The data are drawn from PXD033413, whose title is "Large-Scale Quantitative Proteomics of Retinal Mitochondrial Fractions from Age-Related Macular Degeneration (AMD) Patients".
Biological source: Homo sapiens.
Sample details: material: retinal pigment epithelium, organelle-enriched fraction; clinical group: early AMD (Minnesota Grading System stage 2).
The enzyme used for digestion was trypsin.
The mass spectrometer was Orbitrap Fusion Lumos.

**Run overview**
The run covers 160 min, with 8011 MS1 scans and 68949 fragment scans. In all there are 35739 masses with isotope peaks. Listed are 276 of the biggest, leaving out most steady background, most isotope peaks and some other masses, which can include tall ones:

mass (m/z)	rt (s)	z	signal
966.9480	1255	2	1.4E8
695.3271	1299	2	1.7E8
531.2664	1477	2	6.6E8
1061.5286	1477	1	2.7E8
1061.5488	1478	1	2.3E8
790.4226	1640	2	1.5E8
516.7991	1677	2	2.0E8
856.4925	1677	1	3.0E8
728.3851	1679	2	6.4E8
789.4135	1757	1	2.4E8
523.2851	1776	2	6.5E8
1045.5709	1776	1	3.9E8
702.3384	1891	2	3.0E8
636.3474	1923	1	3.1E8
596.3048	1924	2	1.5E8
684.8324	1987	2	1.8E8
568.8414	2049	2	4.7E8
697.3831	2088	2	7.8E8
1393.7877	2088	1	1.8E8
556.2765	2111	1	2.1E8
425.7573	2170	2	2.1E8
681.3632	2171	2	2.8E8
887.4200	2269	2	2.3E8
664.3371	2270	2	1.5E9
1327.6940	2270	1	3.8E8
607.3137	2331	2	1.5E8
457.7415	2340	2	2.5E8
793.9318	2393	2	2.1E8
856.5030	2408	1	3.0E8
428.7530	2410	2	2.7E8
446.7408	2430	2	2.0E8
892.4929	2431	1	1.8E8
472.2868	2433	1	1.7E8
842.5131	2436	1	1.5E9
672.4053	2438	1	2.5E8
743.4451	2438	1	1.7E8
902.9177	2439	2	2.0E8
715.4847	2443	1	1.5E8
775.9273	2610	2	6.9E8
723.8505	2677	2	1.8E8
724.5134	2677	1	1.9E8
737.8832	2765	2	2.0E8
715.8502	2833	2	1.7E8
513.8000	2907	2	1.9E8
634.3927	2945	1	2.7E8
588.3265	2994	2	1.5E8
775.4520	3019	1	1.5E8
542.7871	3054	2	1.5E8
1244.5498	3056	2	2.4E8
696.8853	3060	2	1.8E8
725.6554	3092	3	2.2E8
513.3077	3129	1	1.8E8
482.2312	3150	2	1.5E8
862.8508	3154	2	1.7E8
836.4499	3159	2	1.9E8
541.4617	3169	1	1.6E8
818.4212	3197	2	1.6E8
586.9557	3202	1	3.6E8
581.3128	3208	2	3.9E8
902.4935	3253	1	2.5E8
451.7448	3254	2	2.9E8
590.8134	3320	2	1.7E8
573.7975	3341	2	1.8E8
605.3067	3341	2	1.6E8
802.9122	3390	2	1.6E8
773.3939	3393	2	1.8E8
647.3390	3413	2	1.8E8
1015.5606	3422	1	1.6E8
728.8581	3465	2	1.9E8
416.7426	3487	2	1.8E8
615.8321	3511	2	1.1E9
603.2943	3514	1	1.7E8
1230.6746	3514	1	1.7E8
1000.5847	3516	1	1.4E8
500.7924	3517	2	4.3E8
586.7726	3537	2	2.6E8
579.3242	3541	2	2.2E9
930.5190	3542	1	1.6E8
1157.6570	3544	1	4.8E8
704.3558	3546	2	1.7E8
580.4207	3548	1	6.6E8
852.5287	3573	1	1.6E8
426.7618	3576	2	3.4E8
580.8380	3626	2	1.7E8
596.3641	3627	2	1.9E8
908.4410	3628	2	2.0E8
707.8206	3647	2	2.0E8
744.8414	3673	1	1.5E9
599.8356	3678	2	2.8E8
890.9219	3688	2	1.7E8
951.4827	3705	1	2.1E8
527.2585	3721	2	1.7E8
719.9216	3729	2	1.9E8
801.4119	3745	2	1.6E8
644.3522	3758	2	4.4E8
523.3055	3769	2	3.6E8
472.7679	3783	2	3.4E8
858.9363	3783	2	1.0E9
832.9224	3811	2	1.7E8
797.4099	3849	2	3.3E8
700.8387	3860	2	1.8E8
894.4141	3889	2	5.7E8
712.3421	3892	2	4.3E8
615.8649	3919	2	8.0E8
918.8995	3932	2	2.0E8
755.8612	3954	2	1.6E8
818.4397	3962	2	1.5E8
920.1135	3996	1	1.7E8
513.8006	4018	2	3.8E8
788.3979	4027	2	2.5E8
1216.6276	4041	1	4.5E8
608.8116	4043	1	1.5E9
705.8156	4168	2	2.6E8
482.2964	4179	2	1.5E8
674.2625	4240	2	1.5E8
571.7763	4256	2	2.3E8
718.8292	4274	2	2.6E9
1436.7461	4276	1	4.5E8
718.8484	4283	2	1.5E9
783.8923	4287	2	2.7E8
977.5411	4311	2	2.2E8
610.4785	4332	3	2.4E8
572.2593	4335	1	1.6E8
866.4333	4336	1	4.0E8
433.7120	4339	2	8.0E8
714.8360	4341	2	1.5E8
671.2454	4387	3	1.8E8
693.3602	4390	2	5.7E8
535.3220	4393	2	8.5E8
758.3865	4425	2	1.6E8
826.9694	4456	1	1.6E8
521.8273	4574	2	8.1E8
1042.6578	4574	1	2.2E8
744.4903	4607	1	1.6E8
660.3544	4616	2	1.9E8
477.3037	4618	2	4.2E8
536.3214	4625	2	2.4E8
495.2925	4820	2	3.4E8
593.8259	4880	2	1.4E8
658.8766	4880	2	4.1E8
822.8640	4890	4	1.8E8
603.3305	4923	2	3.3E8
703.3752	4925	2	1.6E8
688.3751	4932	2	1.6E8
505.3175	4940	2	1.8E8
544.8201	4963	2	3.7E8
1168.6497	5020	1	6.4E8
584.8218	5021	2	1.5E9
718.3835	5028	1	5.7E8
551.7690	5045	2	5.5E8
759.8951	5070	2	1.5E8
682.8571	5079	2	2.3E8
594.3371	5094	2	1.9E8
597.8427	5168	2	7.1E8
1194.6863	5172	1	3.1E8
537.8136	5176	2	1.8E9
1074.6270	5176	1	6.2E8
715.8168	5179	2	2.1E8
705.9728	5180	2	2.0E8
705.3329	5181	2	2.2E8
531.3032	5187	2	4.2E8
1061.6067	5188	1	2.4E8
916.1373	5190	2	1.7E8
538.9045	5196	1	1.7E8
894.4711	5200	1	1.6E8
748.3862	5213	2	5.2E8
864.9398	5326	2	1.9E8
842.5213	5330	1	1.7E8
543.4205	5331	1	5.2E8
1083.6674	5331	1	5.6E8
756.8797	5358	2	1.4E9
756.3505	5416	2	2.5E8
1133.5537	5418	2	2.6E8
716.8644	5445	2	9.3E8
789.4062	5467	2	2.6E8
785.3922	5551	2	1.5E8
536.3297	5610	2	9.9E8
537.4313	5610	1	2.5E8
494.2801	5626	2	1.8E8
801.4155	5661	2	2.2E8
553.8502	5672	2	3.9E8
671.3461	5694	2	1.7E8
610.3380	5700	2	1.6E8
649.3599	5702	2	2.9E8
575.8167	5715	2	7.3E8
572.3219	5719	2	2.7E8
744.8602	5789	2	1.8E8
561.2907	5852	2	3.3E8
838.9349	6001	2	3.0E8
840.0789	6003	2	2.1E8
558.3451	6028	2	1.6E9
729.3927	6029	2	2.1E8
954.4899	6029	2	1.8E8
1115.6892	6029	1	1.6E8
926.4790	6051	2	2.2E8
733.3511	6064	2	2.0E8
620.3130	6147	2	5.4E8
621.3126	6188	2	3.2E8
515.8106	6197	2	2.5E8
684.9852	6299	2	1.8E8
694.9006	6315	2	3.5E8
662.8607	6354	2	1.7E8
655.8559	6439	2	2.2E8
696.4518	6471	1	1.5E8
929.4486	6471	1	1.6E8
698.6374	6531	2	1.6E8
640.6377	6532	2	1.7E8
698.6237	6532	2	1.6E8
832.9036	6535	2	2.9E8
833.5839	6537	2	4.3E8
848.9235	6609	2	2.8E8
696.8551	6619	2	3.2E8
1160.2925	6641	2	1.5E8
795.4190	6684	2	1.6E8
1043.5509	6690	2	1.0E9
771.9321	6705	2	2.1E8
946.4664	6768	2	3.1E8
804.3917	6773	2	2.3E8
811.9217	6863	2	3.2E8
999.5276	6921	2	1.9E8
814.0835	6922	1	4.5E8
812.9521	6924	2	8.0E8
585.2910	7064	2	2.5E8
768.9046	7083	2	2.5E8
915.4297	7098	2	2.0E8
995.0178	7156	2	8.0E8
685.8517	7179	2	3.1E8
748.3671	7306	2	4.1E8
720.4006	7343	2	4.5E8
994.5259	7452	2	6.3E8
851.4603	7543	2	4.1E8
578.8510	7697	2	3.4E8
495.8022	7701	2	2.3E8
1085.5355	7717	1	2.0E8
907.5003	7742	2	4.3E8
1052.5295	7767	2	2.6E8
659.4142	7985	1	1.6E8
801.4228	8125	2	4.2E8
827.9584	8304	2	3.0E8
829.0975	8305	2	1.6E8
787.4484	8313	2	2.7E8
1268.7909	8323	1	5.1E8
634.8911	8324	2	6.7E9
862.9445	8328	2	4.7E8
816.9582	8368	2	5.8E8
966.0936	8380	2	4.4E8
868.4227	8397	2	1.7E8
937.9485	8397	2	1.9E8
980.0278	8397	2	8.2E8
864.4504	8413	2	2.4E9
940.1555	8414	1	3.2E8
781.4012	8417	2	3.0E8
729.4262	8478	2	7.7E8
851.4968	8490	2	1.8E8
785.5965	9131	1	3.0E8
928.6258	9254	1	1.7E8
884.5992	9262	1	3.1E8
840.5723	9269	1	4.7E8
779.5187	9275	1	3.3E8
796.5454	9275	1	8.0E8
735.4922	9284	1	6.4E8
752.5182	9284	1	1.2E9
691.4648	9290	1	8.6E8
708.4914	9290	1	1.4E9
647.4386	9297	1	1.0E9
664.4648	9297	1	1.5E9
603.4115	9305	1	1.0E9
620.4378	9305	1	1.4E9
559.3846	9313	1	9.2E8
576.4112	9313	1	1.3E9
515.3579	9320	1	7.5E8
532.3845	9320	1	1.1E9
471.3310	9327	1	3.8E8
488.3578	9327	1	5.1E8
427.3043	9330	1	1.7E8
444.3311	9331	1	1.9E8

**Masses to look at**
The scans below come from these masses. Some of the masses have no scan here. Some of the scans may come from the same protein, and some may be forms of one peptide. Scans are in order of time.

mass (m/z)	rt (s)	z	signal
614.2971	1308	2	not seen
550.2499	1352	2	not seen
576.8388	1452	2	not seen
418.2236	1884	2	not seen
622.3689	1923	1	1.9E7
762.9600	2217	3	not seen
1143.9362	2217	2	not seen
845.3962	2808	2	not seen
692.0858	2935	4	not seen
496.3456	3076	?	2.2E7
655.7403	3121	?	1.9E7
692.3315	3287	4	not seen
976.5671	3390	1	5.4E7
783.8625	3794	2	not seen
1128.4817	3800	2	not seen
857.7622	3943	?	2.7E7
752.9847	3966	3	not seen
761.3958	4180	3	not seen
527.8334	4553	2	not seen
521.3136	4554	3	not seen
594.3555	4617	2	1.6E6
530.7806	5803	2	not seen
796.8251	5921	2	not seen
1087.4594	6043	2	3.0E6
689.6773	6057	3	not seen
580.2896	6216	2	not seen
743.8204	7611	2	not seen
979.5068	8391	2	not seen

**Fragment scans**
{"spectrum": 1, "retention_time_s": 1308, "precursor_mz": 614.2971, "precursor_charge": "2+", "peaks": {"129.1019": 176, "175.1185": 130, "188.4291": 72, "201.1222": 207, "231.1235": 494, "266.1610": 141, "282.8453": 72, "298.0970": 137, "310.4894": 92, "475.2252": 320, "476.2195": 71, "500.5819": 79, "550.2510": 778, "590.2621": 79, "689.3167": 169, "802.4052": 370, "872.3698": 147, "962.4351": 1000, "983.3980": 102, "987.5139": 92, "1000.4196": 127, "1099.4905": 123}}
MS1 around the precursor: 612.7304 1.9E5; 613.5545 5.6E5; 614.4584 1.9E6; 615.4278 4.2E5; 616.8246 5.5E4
Best match: KHC[Carbamidomethyl]IVDNGER (99%)
Source protein: Low-density lipoprotein receptor-related protein 2 (LRP2, P98164)
Assigned peaks: 175.1185 -> y1, 475.2252 -> y4, 689.3167 -> y6, 802.4052 -> y7, 962.4351 -> y8, 1099.4905 -> y9, 550.2510 -> y9^2+, 266.1610 -> b2, 298.0970 -> int. HC[Carbamidomethyl]

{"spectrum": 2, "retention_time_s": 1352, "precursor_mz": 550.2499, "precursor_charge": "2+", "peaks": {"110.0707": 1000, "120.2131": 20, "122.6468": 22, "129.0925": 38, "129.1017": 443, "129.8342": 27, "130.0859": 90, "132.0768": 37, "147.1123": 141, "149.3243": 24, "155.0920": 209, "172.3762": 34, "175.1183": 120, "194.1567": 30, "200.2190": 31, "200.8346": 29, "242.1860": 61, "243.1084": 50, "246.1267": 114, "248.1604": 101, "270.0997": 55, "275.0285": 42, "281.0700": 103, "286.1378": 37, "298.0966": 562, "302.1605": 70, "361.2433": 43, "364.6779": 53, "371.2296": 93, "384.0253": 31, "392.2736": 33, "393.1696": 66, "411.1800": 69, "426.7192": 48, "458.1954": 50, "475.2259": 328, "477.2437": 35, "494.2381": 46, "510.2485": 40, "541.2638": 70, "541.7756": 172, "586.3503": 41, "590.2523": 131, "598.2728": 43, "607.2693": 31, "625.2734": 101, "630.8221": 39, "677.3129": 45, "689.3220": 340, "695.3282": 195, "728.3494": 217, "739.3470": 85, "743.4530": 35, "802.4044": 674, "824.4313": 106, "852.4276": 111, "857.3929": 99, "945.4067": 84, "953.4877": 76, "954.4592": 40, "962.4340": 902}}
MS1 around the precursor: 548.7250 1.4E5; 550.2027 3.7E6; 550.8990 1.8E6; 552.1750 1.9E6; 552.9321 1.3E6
Relative to scan 1, this peptide measures about 128.09 Da lighter. The peaks in common include that scan's y1, y4, y6, y7 and y8.
Best match: HC[Carbamidomethyl]IVDNGER (99%)
Source protein: Low-density lipoprotein receptor-related protein 2 (LRP2, P98164)
Assigned peaks: 175.1183 -> y1, 475.2259 -> y4, 590.2523 -> y5, 689.3220 -> y6, 802.4044 -> y7, 962.4340 -> y8, 298.0966 -> b2, 411.1800 -> b3, 510.2485 -> b4, 625.2734 -> b5, 458.1954 -> y4-17, 945.4067 -> y8-17, 393.1696 -> b3-18, 607.2693 -> b5-18, 270.0997 -> a2, 110.0707 -> immonium H

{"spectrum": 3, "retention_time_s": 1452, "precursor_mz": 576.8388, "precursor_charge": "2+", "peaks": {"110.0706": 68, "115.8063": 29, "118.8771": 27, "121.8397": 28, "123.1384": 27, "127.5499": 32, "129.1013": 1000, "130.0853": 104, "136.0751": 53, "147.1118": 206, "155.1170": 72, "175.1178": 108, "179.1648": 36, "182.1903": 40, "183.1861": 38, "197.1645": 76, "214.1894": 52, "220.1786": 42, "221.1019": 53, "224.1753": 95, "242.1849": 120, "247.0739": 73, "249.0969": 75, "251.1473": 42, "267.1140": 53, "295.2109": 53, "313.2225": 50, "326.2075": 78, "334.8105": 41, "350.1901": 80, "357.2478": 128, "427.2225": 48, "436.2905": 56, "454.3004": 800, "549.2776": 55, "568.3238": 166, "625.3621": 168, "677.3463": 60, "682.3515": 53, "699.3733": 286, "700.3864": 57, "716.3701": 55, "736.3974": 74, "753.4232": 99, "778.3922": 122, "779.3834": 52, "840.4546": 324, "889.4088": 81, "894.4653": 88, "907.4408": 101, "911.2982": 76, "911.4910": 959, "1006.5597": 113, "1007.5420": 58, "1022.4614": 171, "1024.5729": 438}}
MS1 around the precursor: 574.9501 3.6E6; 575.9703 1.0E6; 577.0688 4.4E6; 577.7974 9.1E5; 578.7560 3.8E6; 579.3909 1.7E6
Best match: KLASQGNPPLK (99%)
Source protein: Peroxisomal bifunctional enzyme (EHHADH, Q08426)
Assigned peaks: 147.1118 -> y1, 357.2478 -> y3, 454.3004 -> y4, 625.3621 -> y6, 753.4232 -> y7, 840.4546 -> y8, 911.4910 -> y9, 1024.5729 -> y10, 242.1849 -> b2, 313.2225 -> b3, 699.3733 -> b7, 350.1901 -> b7^2+, 1006.5597 -> b10, 129.1013 -> y1-18, 130.0853 -> y1-17, 436.2905 -> y4-18, 736.3974 -> y7-17, 894.4653 -> y9-17, 1007.5420 -> y10-17, 224.1753 -> b2-18, 295.2109 -> b3-18, 682.3515 -> b7-17, 214.1894 -> a2, 568.3238 -> parent-17^2+

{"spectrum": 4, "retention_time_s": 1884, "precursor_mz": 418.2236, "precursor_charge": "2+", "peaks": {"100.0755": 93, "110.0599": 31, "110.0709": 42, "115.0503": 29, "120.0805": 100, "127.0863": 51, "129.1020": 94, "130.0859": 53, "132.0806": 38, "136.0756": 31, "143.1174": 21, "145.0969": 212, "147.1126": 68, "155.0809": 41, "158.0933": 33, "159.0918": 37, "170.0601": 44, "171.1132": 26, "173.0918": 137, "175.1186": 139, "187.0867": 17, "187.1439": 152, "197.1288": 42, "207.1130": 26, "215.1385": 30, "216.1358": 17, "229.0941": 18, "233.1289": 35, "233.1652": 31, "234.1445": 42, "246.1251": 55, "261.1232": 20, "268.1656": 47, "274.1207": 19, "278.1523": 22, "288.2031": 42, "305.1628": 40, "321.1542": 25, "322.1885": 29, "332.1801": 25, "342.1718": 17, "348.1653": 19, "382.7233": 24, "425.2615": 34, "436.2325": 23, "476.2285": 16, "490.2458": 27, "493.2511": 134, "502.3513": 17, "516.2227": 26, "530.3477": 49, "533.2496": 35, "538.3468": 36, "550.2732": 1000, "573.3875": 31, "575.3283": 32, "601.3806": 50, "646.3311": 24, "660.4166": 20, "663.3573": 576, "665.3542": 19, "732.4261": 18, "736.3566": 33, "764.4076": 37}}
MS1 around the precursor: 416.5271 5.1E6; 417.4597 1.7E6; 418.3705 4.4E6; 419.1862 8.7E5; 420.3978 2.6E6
Best match: ATLGGNFR (99%)
Source protein: Low-density lipoprotein receptor-related protein 2 (LRP2, P98164)
Assigned peaks: 175.1186 -> y1, 322.1885 -> y2, 436.2325 -> y3, 493.2511 -> y4, 550.2732 -> y5, 663.3573 -> y6, 332.1801 -> y6^2+, 764.4076 -> y7, 173.0918 -> b2, 158.0933 -> y1-17, 305.1628 -> y2-17, 476.2285 -> y4-17, 533.2496 -> y5-17, 646.3311 -> y6-17, 155.0809 -> b2-18, 268.1656 -> b3-18, 145.0969 -> a2, 115.0503 -> int. GG, 143.1174 -> int. LG-28, 171.1132 -> int. LG, 187.1439 -> int. TL-28, 197.1288 -> int. TL-18, 215.1385 -> int. TL, 229.0941 -> int. GGN, 120.0805 -> immonium F

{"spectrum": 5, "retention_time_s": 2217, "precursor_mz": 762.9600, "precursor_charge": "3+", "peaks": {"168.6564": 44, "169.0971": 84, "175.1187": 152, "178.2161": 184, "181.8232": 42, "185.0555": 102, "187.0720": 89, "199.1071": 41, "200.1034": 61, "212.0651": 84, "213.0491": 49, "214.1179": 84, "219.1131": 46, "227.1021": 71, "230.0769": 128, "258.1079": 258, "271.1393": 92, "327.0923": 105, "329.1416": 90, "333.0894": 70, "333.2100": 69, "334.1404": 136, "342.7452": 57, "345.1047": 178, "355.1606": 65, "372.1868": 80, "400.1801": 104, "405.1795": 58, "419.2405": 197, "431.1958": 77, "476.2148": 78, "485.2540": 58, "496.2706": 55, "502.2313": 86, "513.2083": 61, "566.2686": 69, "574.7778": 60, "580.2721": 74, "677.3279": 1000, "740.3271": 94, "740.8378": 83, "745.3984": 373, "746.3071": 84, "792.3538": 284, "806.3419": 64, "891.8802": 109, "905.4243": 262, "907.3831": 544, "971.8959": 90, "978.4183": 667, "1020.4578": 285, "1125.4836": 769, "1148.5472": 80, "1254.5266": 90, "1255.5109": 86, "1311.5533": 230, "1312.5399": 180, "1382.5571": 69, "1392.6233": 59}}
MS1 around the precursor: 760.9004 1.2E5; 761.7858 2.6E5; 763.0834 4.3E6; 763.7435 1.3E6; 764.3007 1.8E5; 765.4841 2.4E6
Best match: DNDC[Carbamidomethyl]GDMSDEKDC[Carbamidomethyl]PTQPFR (99%)
Source protein: Low-density lipoprotein receptor-related protein 2 (LRP2, P98164)
Assigned peaks: 175.1187 -> y1, 419.2405 -> y3, 745.3984 -> y6, 905.4243 -> y7, 1020.4578 -> y8, 1148.5472 -> y9, 574.7778 -> y9^2+, 1392.6233 -> y11, 740.3271 -> y12^2+, 891.8802 -> y15^2+, 971.8959 -> y16^2+, 230.0769 -> b2, 345.1047 -> b3, 566.2686 -> y9-17^2+, 212.0651 -> b2-18, 213.0491 -> b2-17, 327.0923 -> b3-18
Probably mixed in: AAAGEFADDPC[Carbamidomethyl]SSVK/2 at m/z 762.83, with 214.1179 -> b3, 271.1393 -> b4, 333.2100 -> y3, 400.1801 -> b5, 580.2721 -> y5, 677.3279 -> y6, 792.3538 -> y7, 907.3831 -> y8, 978.4183 -> y9, 1125.4836 -> y10, 1254.5266 -> y11, 1311.5533 -> y12

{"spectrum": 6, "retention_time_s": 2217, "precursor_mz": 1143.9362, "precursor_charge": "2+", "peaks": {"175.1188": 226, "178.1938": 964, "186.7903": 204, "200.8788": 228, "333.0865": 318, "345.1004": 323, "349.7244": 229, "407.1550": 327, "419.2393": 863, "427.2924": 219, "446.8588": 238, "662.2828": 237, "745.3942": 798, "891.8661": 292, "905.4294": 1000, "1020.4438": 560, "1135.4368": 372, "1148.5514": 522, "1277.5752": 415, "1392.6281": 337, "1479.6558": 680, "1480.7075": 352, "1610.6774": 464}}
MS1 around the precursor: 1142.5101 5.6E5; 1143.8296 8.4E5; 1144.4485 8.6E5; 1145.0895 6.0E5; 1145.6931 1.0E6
Same neutral mass as scan 5, in a different charge state and at about the same time. Recurring here: scan 5's y1, y3, y6, y7, y8, y9, y11 and y15^2+.
Best match: DNDC[Carbamidomethyl]GDMSDEKDC[Carbamidomethyl]PTQPFR (99%)
Source protein: Low-density lipoprotein receptor-related protein 2 (LRP2, P98164)
Assigned peaks: 175.1188 -> y1, 419.2393 -> y3, 745.3942 -> y6, 905.4294 -> y7, 1020.4438 -> y8, 1148.5514 -> y9, 1277.5752 -> y10, 1392.6281 -> y11, 1479.6558 -> y12, 1610.6774 -> y13, 891.8661 -> y15^2+, 345.1004 -> b3, 1135.4368 -> parent-17^2+, 333.0865 -> int. DC[Carbamidomethyl]G

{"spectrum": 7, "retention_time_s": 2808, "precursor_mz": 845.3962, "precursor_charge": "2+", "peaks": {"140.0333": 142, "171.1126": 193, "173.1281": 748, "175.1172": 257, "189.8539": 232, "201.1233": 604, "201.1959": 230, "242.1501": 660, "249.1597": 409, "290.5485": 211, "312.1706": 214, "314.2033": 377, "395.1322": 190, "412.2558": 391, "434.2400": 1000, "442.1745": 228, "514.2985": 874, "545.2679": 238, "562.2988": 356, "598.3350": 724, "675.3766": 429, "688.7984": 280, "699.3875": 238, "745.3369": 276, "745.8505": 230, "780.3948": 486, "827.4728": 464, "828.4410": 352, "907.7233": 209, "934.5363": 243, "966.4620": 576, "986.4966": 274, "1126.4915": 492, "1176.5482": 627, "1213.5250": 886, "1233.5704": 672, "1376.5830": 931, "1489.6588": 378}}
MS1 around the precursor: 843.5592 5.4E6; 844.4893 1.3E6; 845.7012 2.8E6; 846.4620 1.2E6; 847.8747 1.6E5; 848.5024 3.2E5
Best match: SLLYSC[Carbamidomethyl]GEHEPLER (99%)
Source protein: Transmembrane protein 62 (TMEM62, Q0P6H9)
Assigned peaks: 175.1172 -> y1, 514.2985 -> y4, 780.3948 -> y6, 966.4620 -> y8, 1126.4915 -> y9, 1213.5250 -> y10, 1376.5830 -> y11, 688.7984 -> y11^2+, 1489.6588 -> y12, 745.3369 -> y12^2+, 201.1233 -> b2, 314.2033 -> b3, 173.1281 -> a2

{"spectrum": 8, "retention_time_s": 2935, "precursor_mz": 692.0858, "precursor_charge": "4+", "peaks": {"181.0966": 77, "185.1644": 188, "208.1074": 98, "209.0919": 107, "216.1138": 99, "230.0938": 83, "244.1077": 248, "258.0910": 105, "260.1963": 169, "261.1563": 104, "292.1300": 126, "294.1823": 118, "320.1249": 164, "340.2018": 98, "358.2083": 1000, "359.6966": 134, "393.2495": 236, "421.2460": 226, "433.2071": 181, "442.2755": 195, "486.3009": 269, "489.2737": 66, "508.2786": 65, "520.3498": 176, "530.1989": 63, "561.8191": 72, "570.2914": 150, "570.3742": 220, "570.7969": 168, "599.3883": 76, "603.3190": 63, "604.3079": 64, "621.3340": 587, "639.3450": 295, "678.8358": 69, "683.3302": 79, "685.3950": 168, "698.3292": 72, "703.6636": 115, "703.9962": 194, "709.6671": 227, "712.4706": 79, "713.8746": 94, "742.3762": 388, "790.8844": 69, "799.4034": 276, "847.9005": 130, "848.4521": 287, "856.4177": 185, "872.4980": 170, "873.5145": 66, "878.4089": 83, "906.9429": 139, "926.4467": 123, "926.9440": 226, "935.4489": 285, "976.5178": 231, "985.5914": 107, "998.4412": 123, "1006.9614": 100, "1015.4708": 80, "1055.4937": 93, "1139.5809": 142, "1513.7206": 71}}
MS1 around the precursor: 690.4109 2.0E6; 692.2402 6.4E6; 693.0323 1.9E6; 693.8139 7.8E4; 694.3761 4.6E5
Best match: QPIVSNPC[Carbamidomethyl]GTNNGGC[Carbamidomethyl]SHLC[Carbamidomethyl]LIKPGGK (99%)
Source protein: Low-density lipoprotein receptor-related protein 2 (LRP2, P98164)
Assigned peaks: 261.1563 -> y3, 358.2083 -> y4, 486.3009 -> y5, 599.3883 -> y6, 712.4706 -> y7, 872.4980 -> y8, 985.5914 -> y9, 561.8191 -> y10^2+, 713.8746 -> y13^2+, 742.3762 -> y14^2+, 799.4034 -> y15^2+, 856.4177 -> y16^2+, 906.9429 -> y17^2+, 935.4489 -> y18^2+, 1015.4708 -> y19^2+, 709.6671 -> y20^3+, 639.3450 -> b6, 790.8844 -> y15-17^2+, 847.9005 -> y16-17^2+, 926.4467 -> y18-18^2+, 926.9440 -> y18-17^2+, 1006.9614 -> y19-17^2+, 1055.4937 -> y20-17^2+, 208.1074 -> b2-18, 209.0919 -> b2-17, 421.2460 -> b4-17, 508.2786 -> b5-17, 621.3340 -> b6-18, 878.4089 -> b8-18, 230.0938 -> int. PC[Carbamidomethyl]-28, 258.0910 -> int. PC[Carbamidomethyl], 530.1989 -> int. PC[Carbamidomethyl]GTN
Probably mixed in: GWYQYDKPLGR/2 at m/z 691.84, with 244.1077 -> b2, 442.2755 -> y4, 570.3742 -> y5, 685.3950 -> y6, 976.5178 -> y8, 1139.5809 -> y9

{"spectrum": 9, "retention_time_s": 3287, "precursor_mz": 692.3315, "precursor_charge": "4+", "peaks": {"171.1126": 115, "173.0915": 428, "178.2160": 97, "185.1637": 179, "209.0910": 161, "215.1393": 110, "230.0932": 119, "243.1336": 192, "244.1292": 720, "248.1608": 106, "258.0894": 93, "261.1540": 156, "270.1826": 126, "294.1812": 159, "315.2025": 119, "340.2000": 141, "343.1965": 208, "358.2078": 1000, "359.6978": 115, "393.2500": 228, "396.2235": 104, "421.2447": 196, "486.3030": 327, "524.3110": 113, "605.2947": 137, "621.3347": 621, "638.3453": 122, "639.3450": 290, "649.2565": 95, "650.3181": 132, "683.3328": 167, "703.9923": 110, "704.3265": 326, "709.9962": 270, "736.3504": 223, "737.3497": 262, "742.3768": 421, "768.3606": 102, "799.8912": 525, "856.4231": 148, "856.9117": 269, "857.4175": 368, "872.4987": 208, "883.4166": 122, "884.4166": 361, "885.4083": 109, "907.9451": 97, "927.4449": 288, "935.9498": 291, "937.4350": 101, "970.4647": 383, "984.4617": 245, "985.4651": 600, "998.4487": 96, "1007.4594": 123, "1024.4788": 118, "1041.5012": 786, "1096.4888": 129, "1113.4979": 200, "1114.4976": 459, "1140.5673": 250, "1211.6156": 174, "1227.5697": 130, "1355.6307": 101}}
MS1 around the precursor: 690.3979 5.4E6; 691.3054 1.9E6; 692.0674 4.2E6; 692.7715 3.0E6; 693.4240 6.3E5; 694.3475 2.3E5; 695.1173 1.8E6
Relative to scan 8, the neutral mass is about 0.98 Da heavier. Shared peaks include that scan's b6, y3, y4, y5, y8 and y14^2+. Shifted by that mass, divided by the ion's charge: that scan's y15^2+ to 799.8912, y16^2+ to 856.9117, y18^2+ to 935.9498, y20^3+ to 709.9962.
Best match: QPIVSNPC[Carbamidomethyl]GTNN[Deamidated]GGC[Carbamidomethyl]SHLC[Carbamidomethyl]LIKPGGK (90%)
Source protein: Low-density lipoprotein receptor-related protein 2 (LRP2, P98164)
Assigned peaks: 261.1540 -> y3, 358.2078 -> y4, 486.3030 -> y5, 872.4987 -> y8, 742.3768 -> y14^2+, 799.8912 -> y15^2+, 856.9117 -> y16^2+, 605.2947 -> y17^3+, 935.9498 -> y18^2+, 709.9962 -> y20^3+, 639.3450 -> b6, 244.1292 -> y3-17, 340.2000 -> y4-18, 209.0910 -> b2-17, 421.2447 -> b4-17, 621.3347 -> b6-18, 857.4175 -> y16^2+ isotope

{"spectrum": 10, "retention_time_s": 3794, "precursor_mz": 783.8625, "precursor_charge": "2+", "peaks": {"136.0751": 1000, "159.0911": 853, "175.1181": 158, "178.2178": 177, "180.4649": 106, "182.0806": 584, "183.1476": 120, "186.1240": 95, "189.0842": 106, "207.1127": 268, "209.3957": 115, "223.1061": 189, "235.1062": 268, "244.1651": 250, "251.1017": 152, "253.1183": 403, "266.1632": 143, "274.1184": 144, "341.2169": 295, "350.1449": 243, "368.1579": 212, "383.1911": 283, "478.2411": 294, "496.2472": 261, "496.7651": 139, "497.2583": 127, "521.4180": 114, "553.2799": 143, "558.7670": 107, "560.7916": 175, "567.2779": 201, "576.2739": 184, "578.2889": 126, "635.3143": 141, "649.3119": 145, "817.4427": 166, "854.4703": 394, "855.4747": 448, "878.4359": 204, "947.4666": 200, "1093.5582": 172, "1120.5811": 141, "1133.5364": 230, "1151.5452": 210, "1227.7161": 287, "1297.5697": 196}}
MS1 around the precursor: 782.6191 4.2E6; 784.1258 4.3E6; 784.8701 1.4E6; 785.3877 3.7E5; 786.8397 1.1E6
Best match: ETHKPLGDWSYAY (99%)
Source protein: Delta-1-pyrroline-5-carboxylate dehydrogenase, mitochondrial (ALDH4A1, P30038)
Assigned peaks: 182.0806 -> y1, 253.1183 -> y2, 368.1579 -> b3, 496.2472 -> b4, 878.4359 -> b8, 1151.5452 -> b10, 576.2739 -> b10^2+, 235.1062 -> y2-18, 350.1449 -> b3-18, 478.2411 -> b4-18, 1133.5364 -> b10-18, 567.2779 -> b10-18^2+, 1297.5697 -> b11-17, 223.1061 -> int. SY-28, 251.1017 -> int. SY, 274.1184 -> int. WS, 383.1911 -> int. PLGD, 136.0751 -> immonium Y, 159.0911 -> immonium W

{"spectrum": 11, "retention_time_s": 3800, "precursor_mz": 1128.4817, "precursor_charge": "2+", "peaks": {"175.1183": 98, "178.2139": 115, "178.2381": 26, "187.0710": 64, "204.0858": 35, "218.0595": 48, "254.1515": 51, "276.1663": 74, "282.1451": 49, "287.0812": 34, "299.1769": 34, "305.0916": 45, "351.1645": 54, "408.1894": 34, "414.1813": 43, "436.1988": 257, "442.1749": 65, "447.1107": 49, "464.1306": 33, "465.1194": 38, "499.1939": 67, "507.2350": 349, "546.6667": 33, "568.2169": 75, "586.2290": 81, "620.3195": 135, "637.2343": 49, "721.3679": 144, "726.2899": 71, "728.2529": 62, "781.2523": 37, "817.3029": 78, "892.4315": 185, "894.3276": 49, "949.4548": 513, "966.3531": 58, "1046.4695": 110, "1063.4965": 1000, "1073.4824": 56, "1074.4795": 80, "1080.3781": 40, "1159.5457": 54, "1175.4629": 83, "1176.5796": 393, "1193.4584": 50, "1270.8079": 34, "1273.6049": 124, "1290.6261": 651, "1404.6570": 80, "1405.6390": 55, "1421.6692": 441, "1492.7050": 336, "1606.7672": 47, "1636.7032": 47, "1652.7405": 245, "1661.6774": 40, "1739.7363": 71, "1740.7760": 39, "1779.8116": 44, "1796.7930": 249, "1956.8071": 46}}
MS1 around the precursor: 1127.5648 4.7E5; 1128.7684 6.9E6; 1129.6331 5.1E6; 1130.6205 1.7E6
Best match: EGIC[Carbamidomethyl]GSC[Carbamidomethyl]AMNINGGNTLAC[Carbamidomethyl]TR (99%)
Source protein: Succinate dehydrogenase [ubiquinone] iron-sulfur subunit, mitochondrial (SDHB, P21912)
Assigned peaks: 175.1183 -> y1, 276.1663 -> y2, 436.1988 -> y3, 507.2350 -> y4, 620.3195 -> y5, 721.3679 -> y6, 892.4315 -> y8, 949.4548 -> y9, 1063.4965 -> y10, 1176.5796 -> y11, 1290.6261 -> y12, 1421.6692 -> y13, 1492.7050 -> y14, 1652.7405 -> y15, 1739.7363 -> y16, 1796.7930 -> y17, 1956.8071 -> y18, 187.0710 -> b2, 966.3531 -> b9, 1080.3781 -> b10, 1193.4584 -> b11, 1046.4695 -> y10-17, 1159.5457 -> y11-17, 1273.6049 -> y12-17, 1404.6570 -> y13-17, 282.1451 -> b3-18, 442.1749 -> b4-18, 499.1939 -> b5-18, 586.2290 -> b6-18, 817.3029 -> b8-18, 1175.4629 -> b11-18, 218.0595 -> int. C[Carbamidomethyl]G, 287.0812 -> int. C[Carbamidomethyl]GS-18, 305.0916 -> int. C[Carbamidomethyl]GS, 465.1194 -> int. C[Carbamidomethyl]GSC[Carbamidomethyl]

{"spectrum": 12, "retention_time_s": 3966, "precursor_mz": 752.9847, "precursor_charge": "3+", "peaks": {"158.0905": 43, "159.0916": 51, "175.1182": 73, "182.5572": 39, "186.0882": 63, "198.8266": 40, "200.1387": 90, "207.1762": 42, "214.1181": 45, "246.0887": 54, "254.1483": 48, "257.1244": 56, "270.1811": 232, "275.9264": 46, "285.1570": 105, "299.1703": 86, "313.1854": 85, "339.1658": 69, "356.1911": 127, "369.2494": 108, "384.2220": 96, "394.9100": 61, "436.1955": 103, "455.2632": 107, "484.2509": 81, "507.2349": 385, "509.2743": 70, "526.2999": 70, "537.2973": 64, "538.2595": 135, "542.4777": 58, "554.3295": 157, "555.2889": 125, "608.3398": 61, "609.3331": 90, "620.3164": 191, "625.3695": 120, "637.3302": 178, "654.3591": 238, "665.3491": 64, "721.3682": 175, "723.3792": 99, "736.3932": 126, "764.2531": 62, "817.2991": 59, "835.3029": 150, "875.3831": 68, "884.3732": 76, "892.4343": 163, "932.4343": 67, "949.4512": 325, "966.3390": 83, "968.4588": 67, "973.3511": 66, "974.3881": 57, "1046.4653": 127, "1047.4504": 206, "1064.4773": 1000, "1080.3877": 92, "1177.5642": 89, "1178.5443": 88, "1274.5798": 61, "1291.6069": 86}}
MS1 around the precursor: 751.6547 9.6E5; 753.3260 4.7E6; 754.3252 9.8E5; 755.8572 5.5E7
Relative to scan 11, the neutral mass is about 0.98 Da heavier. Recurring here: scan 11's b10, y1, y3, y4, y5, y6, y8 and y9. Moved by the same mass: that scan's y10 to 1064.4773, y11 to 1177.5642, y12 to 1291.6069.
Best match: EGIC[Carbamidomethyl]GSC[Carbamidomethyl]AMNIN[Deamidated]GGNTLAC[Carbamidomethyl]TR (99%)
Source protein: Succinate dehydrogenase [ubiquinone] iron-sulfur subunit, mitochondrial (SDHB, P21912)
Assigned peaks: 175.1182 -> y1, 436.1955 -> y3, 507.2349 -> y4, 620.3164 -> y5, 721.3682 -> y6, 892.4343 -> y8, 949.4512 -> y9, 1064.4773 -> y10, 1177.5642 -> y11, 1291.6069 -> y12, 835.3029 -> b8, 966.3390 -> b9, 1080.3877 -> b10, 158.0905 -> y1-17, 932.4343 -> y9-17, 1046.4653 -> y10-18, 1047.4504 -> y10-17, 1274.5798 -> y12-17, 817.2991 -> b8-18, 246.0887 -> int. MN

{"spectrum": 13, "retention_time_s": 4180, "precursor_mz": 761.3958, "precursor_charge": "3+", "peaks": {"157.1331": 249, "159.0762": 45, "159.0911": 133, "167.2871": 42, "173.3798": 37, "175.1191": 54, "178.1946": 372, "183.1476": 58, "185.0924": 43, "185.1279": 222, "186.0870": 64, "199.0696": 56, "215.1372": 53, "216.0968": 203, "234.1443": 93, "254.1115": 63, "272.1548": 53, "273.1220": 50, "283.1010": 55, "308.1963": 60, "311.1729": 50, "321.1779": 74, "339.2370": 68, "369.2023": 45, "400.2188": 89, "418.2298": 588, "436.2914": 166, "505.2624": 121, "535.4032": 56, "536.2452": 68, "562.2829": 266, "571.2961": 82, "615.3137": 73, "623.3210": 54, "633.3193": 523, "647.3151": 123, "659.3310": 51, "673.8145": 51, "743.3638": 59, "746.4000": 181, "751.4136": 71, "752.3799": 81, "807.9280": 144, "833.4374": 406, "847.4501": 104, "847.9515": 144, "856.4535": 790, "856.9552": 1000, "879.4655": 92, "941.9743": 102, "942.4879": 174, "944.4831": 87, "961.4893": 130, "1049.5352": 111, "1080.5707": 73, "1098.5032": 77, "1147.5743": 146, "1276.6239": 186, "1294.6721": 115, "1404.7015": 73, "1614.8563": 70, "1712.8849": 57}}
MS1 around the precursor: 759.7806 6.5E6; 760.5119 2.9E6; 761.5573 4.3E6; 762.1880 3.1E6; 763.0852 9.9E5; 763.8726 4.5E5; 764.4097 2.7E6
Best match: LASQGNPPLKEWQSLAGSPSSK (99%)
Source protein: Peroxisomal bifunctional enzyme (EHHADH, Q08426)
Assigned peaks: 234.1443 -> y2, 321.1779 -> y3, 418.2298 -> y4, 505.2624 -> y5, 562.2829 -> y6, 633.3193 -> y7, 746.4000 -> y8, 833.4374 -> y9, 961.4893 -> y10, 1147.5743 -> y11, 1276.6239 -> y12, 1404.7015 -> y13, 1614.8563 -> y15, 807.9280 -> y15^2+, 856.4535 -> y16^2+, 941.9743 -> y18^2+, 1049.5352 -> y20^2+, 185.1279 -> b2, 400.2188 -> b4, 615.3137 -> y7-18, 847.4501 -> y16-18^2+, 847.9515 -> y16-17^2+, 157.1331 -> a2, 159.0762 -> int. AS, 185.0924 -> int. SP, 186.0870 -> int. QG, 216.0968 -> int. SQ, 308.1963 -> int. PPL, 339.2370 -> int. PLK, 436.2914 -> int. PPLK, 751.4136 -> int. PPLKEW, 159.0911 -> immonium W, 856.9552 -> y16^2+ isotope

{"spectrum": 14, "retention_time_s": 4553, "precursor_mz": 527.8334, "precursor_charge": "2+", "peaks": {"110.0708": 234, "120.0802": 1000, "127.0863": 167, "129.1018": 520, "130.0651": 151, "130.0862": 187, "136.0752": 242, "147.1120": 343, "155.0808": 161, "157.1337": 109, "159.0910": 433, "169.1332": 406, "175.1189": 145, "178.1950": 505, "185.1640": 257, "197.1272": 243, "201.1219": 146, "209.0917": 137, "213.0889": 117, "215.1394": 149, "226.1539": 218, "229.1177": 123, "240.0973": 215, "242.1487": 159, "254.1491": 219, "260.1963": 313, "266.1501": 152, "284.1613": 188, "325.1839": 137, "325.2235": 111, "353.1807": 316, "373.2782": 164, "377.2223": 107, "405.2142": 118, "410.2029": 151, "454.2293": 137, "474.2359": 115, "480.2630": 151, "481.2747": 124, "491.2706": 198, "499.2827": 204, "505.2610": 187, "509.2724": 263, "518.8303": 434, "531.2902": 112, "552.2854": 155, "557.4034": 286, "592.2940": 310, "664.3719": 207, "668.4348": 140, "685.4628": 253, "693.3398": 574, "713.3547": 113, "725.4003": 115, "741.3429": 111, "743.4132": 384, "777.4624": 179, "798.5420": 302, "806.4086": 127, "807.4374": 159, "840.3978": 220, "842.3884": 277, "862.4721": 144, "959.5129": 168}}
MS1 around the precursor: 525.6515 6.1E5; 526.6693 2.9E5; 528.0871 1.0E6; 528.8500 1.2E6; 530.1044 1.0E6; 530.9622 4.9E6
Best match: QQLQALLLK (99%)
Source protein: Phospholipid-transporting ATPase ABCA7 (ABCA7, Q8IZY2)
Assigned peaks: 147.1120 -> y1, 260.1963 -> y2, 373.2782 -> y3, 557.4034 -> y5, 685.4628 -> y6, 798.5420 -> y7, 129.1018 -> y1-18, 130.0862 -> y1-17, 668.4348 -> y6-17, 240.0973 -> b2-17, 353.1807 -> b3-17, 480.2630 -> b4-18, 552.2854 -> b5-17, 664.3719 -> b6-18, 777.4624 -> b7-18, 518.8303 -> parent-18^2+

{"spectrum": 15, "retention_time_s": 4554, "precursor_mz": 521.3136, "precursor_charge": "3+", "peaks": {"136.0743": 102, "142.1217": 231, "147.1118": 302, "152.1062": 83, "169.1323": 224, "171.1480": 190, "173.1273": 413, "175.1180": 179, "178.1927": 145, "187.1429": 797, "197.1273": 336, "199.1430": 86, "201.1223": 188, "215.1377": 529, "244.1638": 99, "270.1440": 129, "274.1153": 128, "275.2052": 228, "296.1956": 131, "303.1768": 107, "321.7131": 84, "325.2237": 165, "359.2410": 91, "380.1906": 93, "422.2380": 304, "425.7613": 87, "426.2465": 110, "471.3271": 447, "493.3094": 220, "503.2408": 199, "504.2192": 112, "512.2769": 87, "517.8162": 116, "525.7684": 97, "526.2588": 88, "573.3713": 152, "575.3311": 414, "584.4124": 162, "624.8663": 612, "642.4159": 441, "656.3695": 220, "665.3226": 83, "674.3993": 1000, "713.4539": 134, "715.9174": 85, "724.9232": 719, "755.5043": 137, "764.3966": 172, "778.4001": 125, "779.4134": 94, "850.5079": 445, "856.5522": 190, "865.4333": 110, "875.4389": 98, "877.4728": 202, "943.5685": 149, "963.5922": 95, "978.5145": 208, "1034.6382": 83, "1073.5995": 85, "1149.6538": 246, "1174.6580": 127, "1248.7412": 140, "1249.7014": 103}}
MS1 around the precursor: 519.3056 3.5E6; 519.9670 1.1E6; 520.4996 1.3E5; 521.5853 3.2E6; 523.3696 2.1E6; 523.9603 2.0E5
Best match: ITVVDALHEIPVKK (99%)
Source protein: Insulin-like growth factor-binding protein 7 (IGFBP7, Q16270)
Assigned peaks: 147.1118 -> y1, 275.2052 -> y2, 471.3271 -> y4, 584.4124 -> y5, 713.4539 -> y6, 850.5079 -> y7, 425.7613 -> y7^2+, 963.5922 -> y8, 1034.6382 -> y9, 517.8162 -> y9^2+, 1149.6538 -> y10, 575.3311 -> y10^2+, 624.8663 -> y11^2+, 674.3993 -> y12^2+, 724.9232 -> y13^2+, 215.1377 -> b2, 978.5145 -> b9, 715.9174 -> y13-18^2+, 197.1273 -> b2-18, 296.1956 -> b3-18, 1073.5995 -> b10-18, 187.1429 -> a2, 171.1480 -> int. VV-28, 173.1273 -> int. TV-28, 199.1430 -> int. VV, 201.1223 -> int. TV, 325.2237 -> int. PVK, 380.1906 -> int. LHE

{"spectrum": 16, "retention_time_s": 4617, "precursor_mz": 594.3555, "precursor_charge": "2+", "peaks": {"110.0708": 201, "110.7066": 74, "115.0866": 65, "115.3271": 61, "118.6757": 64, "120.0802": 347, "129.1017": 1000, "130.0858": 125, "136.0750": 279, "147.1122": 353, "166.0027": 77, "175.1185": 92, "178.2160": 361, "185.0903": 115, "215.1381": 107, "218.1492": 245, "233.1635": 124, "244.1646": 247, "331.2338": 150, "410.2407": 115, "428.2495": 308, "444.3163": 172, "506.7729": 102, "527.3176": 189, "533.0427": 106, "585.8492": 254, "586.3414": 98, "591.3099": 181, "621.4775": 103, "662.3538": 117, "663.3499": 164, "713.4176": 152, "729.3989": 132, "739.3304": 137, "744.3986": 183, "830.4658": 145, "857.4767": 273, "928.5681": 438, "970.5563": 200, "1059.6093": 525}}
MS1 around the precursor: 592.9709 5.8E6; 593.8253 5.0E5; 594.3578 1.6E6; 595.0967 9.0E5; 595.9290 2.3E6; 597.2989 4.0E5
Best match: KMEELLLLAK (99%)
Source protein: Transmembrane protein 62 (TMEM62, Q0P6H9)
Assigned peaks: 147.1122 -> y1, 218.1492 -> y2, 331.2338 -> y3, 444.3163 -> y4, 928.5681 -> y8, 1059.6093 -> y9, 744.3986 -> b6, 857.4767 -> b7, 970.5563 -> b8, 129.1017 -> y1-18, 130.0858 -> y1-17

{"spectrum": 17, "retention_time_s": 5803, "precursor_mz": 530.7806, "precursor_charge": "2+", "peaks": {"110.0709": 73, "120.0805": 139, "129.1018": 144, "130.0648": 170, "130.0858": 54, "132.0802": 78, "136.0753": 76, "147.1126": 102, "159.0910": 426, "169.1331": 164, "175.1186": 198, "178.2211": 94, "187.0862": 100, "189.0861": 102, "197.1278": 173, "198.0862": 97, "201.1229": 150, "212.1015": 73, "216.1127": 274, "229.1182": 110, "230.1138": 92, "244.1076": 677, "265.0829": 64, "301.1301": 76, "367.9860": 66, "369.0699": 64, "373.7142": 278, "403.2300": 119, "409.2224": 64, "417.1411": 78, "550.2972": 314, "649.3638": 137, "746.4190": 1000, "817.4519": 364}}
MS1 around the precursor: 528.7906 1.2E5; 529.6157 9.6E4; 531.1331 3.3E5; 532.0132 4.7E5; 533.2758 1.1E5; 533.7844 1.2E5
Best match: GWAPVFLDR (99%)
Source protein: Cytosolic Fe-S cluster assembly factor NUBP2 (NUBP2, Q9Y5Y2)
Assigned peaks: 175.1186 -> y1, 403.2300 -> y3, 550.2972 -> y4, 649.3638 -> y5, 746.4190 -> y6, 373.7142 -> y6^2+, 817.4519 -> y7, 244.1076 -> b2, 216.1127 -> a2, 169.1331 -> int. PV-28, 197.1278 -> int. PV, 201.1229 -> int. LD-28, 229.1182 -> int. LD, 120.0805 -> immonium F, 159.0910 -> immonium W

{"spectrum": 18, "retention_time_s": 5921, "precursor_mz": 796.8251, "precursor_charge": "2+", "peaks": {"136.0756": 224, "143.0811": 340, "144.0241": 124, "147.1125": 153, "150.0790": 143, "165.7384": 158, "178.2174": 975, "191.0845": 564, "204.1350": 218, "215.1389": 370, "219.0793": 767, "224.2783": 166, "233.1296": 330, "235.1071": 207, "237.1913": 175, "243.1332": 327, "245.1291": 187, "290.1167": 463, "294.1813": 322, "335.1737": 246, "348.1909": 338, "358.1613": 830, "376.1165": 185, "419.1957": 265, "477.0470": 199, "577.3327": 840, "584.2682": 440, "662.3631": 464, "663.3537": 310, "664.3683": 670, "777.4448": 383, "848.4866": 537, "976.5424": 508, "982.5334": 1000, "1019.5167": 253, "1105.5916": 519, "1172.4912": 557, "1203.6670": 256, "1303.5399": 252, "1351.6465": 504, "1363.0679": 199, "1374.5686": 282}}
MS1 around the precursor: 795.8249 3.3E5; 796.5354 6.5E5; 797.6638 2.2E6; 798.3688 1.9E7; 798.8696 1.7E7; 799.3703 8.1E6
Best match: SMAMSEDFVMEMGK (90%)
Source protein: Low-density lipoprotein receptor-related protein 2 (LRP2, P98164)
Assigned peaks: 147.1125 -> y1, 204.1350 -> y2, 335.1737 -> y3, 1172.4912 -> y10, 1303.5399 -> y11, 1374.5686 -> y12, 219.0793 -> b2, 290.1167 -> b3, 191.0845 -> a2

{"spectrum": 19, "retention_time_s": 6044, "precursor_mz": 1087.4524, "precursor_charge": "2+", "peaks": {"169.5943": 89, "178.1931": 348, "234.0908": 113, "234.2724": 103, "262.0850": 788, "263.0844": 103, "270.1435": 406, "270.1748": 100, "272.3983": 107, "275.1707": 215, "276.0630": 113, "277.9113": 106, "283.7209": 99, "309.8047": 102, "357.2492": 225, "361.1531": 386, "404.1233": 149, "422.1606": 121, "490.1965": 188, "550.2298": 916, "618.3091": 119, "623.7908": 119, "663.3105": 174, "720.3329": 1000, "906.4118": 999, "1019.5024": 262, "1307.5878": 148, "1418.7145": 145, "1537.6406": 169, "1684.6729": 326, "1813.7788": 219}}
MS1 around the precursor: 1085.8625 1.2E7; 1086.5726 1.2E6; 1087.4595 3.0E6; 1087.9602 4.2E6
Best match: TC[Carbamidomethyl]VEFDDC[Carbamidomethyl]QIWGIC[Carbamidomethyl]DQK (99%)
Source protein: Low-density lipoprotein receptor-related protein 2 (LRP2, P98164)
Assigned peaks: 275.1707 -> y2, 550.2298 -> y4, 663.3105 -> y5, 720.3329 -> y6, 906.4118 -> y7, 1019.5024 -> y8, 1307.5878 -> y10, 1537.6406 -> y12, 262.0850 -> b2, 361.1531 -> b3, 490.1965 -> b4, 234.0908 -> a2, 276.0630 -> int. DC[Carbamidomethyl], 404.1233 -> int. DC[Carbamidomethyl]Q

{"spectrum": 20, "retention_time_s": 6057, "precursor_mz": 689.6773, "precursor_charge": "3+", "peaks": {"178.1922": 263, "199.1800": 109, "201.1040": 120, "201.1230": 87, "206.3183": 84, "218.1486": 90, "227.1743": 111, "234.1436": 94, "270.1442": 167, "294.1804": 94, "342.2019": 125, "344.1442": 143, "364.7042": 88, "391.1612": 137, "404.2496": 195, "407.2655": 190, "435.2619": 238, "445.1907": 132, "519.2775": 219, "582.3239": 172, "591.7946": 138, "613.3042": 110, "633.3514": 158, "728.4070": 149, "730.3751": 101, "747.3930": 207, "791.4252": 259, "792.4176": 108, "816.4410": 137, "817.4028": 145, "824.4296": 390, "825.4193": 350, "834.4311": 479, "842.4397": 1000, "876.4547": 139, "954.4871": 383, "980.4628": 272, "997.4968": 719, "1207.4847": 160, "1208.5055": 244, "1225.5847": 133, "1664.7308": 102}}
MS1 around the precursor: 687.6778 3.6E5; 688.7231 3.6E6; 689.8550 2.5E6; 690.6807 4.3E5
Best match: QPIIFENPMYSAR[Deamidated]DSAVK (40%); alternatively none of these (60%)
Source protein: Low-density lipoprotein receptor-related protein 2 (LRP2, P98164), if the peptide is right
Assigned peaks: 404.2496 -> y4, 519.2775 -> y5, 747.3930 -> y7, 834.4311 -> y8, 997.4968 -> y9, 1225.5847 -> y11, 613.3042 -> y11^2+, 728.4070 -> b6, 842.4397 -> b7, 730.3751 -> y7-17, 817.4028 -> y8-17, 980.4628 -> y9-17, 435.2619 -> b4-17, 582.3239 -> b5-17, 824.4296 -> b7-18, 825.4193 -> b7-17, 199.1800 -> int. II-28, 227.1743 -> int. II, 391.1612 -> int. FEN

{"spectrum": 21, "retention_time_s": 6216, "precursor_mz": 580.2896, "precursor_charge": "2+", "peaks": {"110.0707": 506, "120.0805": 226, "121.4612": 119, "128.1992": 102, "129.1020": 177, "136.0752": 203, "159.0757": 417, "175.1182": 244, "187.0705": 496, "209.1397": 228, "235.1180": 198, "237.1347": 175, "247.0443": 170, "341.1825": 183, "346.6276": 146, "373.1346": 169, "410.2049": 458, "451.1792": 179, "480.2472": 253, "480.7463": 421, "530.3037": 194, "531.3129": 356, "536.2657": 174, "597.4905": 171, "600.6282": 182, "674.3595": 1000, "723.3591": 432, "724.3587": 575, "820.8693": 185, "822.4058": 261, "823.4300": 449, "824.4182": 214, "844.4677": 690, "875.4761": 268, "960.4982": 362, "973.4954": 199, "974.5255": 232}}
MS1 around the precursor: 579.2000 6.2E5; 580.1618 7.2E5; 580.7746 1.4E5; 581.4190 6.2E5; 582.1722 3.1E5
Best match: DAEGIAEWLR (99%)
Source protein: Protein disulfide-isomerase A2 (PDIA2, Q13087)
Assigned peaks: 175.1182 -> y1, 674.3595 -> y5, 844.4677 -> y7, 187.0705 -> b2, 373.1346 -> b4, 159.0757 -> a2

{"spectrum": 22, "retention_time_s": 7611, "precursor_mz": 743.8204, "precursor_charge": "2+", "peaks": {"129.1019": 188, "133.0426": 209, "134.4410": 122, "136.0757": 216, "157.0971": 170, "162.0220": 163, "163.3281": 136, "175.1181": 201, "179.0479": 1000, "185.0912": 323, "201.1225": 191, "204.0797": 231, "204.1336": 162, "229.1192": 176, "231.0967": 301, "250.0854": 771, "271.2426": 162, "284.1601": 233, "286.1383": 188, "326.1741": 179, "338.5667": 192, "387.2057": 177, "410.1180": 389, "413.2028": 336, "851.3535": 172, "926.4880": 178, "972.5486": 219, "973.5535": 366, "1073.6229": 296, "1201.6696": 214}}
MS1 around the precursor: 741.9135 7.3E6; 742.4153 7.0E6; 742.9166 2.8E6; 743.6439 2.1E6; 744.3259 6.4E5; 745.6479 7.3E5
Best match: LDGLYEC[Carbamidomethyl]ILC[Carbamidomethyl]AC[Carbamidomethyl] (99%)
Source protein: Succinate dehydrogenase [ubiquinone] iron-sulfur subunit, mitochondrial (SDHB, P21912)
Assigned peaks: 179.0479 -> y1, 250.0854 -> y2, 410.1180 -> y3, 229.1192 -> b2, 286.1383 -> b3, 851.3535 -> b7, 201.1225 -> a2, 387.2057 -> int. C[Carbamidomethyl]IL, 133.0426 -> immonium C(cam), 136.0757 -> immonium Y

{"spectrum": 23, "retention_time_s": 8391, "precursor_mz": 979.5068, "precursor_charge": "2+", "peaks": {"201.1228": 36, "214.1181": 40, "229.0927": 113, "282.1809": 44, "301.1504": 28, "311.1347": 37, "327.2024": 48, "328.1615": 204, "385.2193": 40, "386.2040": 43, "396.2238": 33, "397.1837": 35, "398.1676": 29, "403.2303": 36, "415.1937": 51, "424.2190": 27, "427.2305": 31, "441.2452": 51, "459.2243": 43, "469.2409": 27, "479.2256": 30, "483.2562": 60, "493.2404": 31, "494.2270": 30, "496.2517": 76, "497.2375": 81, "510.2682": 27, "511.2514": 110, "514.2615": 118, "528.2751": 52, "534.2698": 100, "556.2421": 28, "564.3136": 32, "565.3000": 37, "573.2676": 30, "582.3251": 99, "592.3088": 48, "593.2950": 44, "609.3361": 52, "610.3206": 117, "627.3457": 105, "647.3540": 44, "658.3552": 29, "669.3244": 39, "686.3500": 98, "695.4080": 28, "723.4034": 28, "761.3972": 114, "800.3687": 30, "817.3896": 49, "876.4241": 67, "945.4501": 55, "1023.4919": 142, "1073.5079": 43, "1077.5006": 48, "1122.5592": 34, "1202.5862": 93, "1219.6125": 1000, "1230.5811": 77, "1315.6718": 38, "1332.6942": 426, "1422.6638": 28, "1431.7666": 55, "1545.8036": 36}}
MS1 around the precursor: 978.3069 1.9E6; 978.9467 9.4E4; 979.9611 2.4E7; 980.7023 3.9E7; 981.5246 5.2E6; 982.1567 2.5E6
Best match: SPGIIFIPGYLSYMNGTK (60%); alternatively none of these (40%)
Source protein: Palmitoyl-protein thioesterase ABHD10, mitochondrial (ABHD10, Q9NUJ1), if the peptide is right
Assigned peaks: 800.3687 -> y7, 1230.5811 -> y11, 214.1181 -> a3
Probably mixed in: ISVNNVLPVFDNLMQQK/2 at m/z 980.02, with 201.1228 -> b2, 403.2303 -> y3, 528.2751 -> b5, 534.2698 -> y4, 627.3457 -> b6, 647.3540 -> y5, 761.3972 -> y6, 876.4241 -> y7, 1023.4919 -> y8, 1122.5592 -> y9, 1219.6125 -> y10, 1332.6942 -> y11, 1431.7666 -> y12, 1545.8036 -> y13

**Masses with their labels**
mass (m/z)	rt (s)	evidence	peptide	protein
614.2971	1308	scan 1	KHC[Carbamidomethyl]IVDNGER	LRP2
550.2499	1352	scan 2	HC[Carbamidomethyl]IVDNGER	LRP2
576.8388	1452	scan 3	KLASQGNPPLK	EHHADH
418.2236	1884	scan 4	ATLGGNFR	LRP2
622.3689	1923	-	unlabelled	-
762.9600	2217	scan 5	DNDC[Carbamidomethyl]GDMSDEKDC[Carbamidomethyl]PTQPFR	LRP2
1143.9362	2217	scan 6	DNDC[Carbamidomethyl]GDMSDEKDC[Carbamidomethyl]PTQPFR	LRP2
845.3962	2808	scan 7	SLLYSC[Carbamidomethyl]GEHEPLER	TMEM62
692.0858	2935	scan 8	QPIVSNPC[Carbamidomethyl]GTNNGGC[Carbamidomethyl]SHLC[Carbamidomethyl]LIKPGGK	LRP2
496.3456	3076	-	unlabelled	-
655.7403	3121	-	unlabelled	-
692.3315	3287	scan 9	QPIVSNPC[Carbamidomethyl]GTNN[Deamidated]GGC[Carbamidomethyl]SHLC[Carbamidomethyl]LIKPGGK	LRP2
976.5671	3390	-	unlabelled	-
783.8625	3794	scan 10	ETHKPLGDWSYAY	ALDH4A1
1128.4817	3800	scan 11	EGIC[Carbamidomethyl]GSC[Carbamidomethyl]AMNINGGNTLAC[Carbamidomethyl]TR	SDHB
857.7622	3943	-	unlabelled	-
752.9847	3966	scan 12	EGIC[Carbamidomethyl]GSC[Carbamidomethyl]AMNIN[Deamidated]GGNTLAC[Carbamidomethyl]TR	SDHB
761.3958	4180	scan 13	LASQGNPPLKEWQSLAGSPSSK	EHHADH
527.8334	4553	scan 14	QQLQALLLK	ABCA7
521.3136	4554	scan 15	ITVVDALHEIPVKK	IGFBP7
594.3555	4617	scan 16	KMEELLLLAK	TMEM62
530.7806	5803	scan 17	GWAPVFLDR	NUBP2
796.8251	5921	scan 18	SMAMSEDFVMEMGK	LRP2
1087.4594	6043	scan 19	TC[Carbamidomethyl]VEFDDC[Carbamidomethyl]QIWGIC[Carbamidomethyl]DQK	LRP2
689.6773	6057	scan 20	QPIIFENPMYSAR[Deamidated]DSAVK (only a guess)	LRP2, if the peptide is right
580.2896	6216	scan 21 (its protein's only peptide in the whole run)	DAEGIAEWLR	PDIA2 (rests on one peptide)
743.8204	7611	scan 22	LDGLYEC[Carbamidomethyl]ILC[Carbamidomethyl]AC[Carbamidomethyl]	SDHB
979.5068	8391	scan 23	SPGIIFIPGYLSYMNGTK (uncertain)	ABHD10, if the peptide is right

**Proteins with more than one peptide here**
- Scans 1, 2, 4, 5, 6, 8, 9, 18 and 19: 7 peptides of Low-density lipoprotein receptor-related protein 2 (LRP2, P98164). These scans cover residues 345-361, 1293-1311, 2535-2542, 2690-2699, 3462-3487 and 4503-4516 of its 4655 residues. Scan 20 may belong here too.
- Scans 3 and 13: 2 peptides of Peroxisomal bifunctional enzyme (EHHADH, Q08426). These scans cover residues 700-722 of its 723 residues.
- Scans 7 and 16: 2 peptides of Transmembrane protein 62 (TMEM62, Q0P6H9). These scans cover residues 208-217 and 320-333 of its 643 residues.
- Scans 11, 12 and 22: 2 peptides of Succinate dehydrogenase [ubiquinone] iron-sulfur subunit, mitochondrial (SDHB, P21912). These scans cover residues 95-115 and 180-191 of its 280 residues.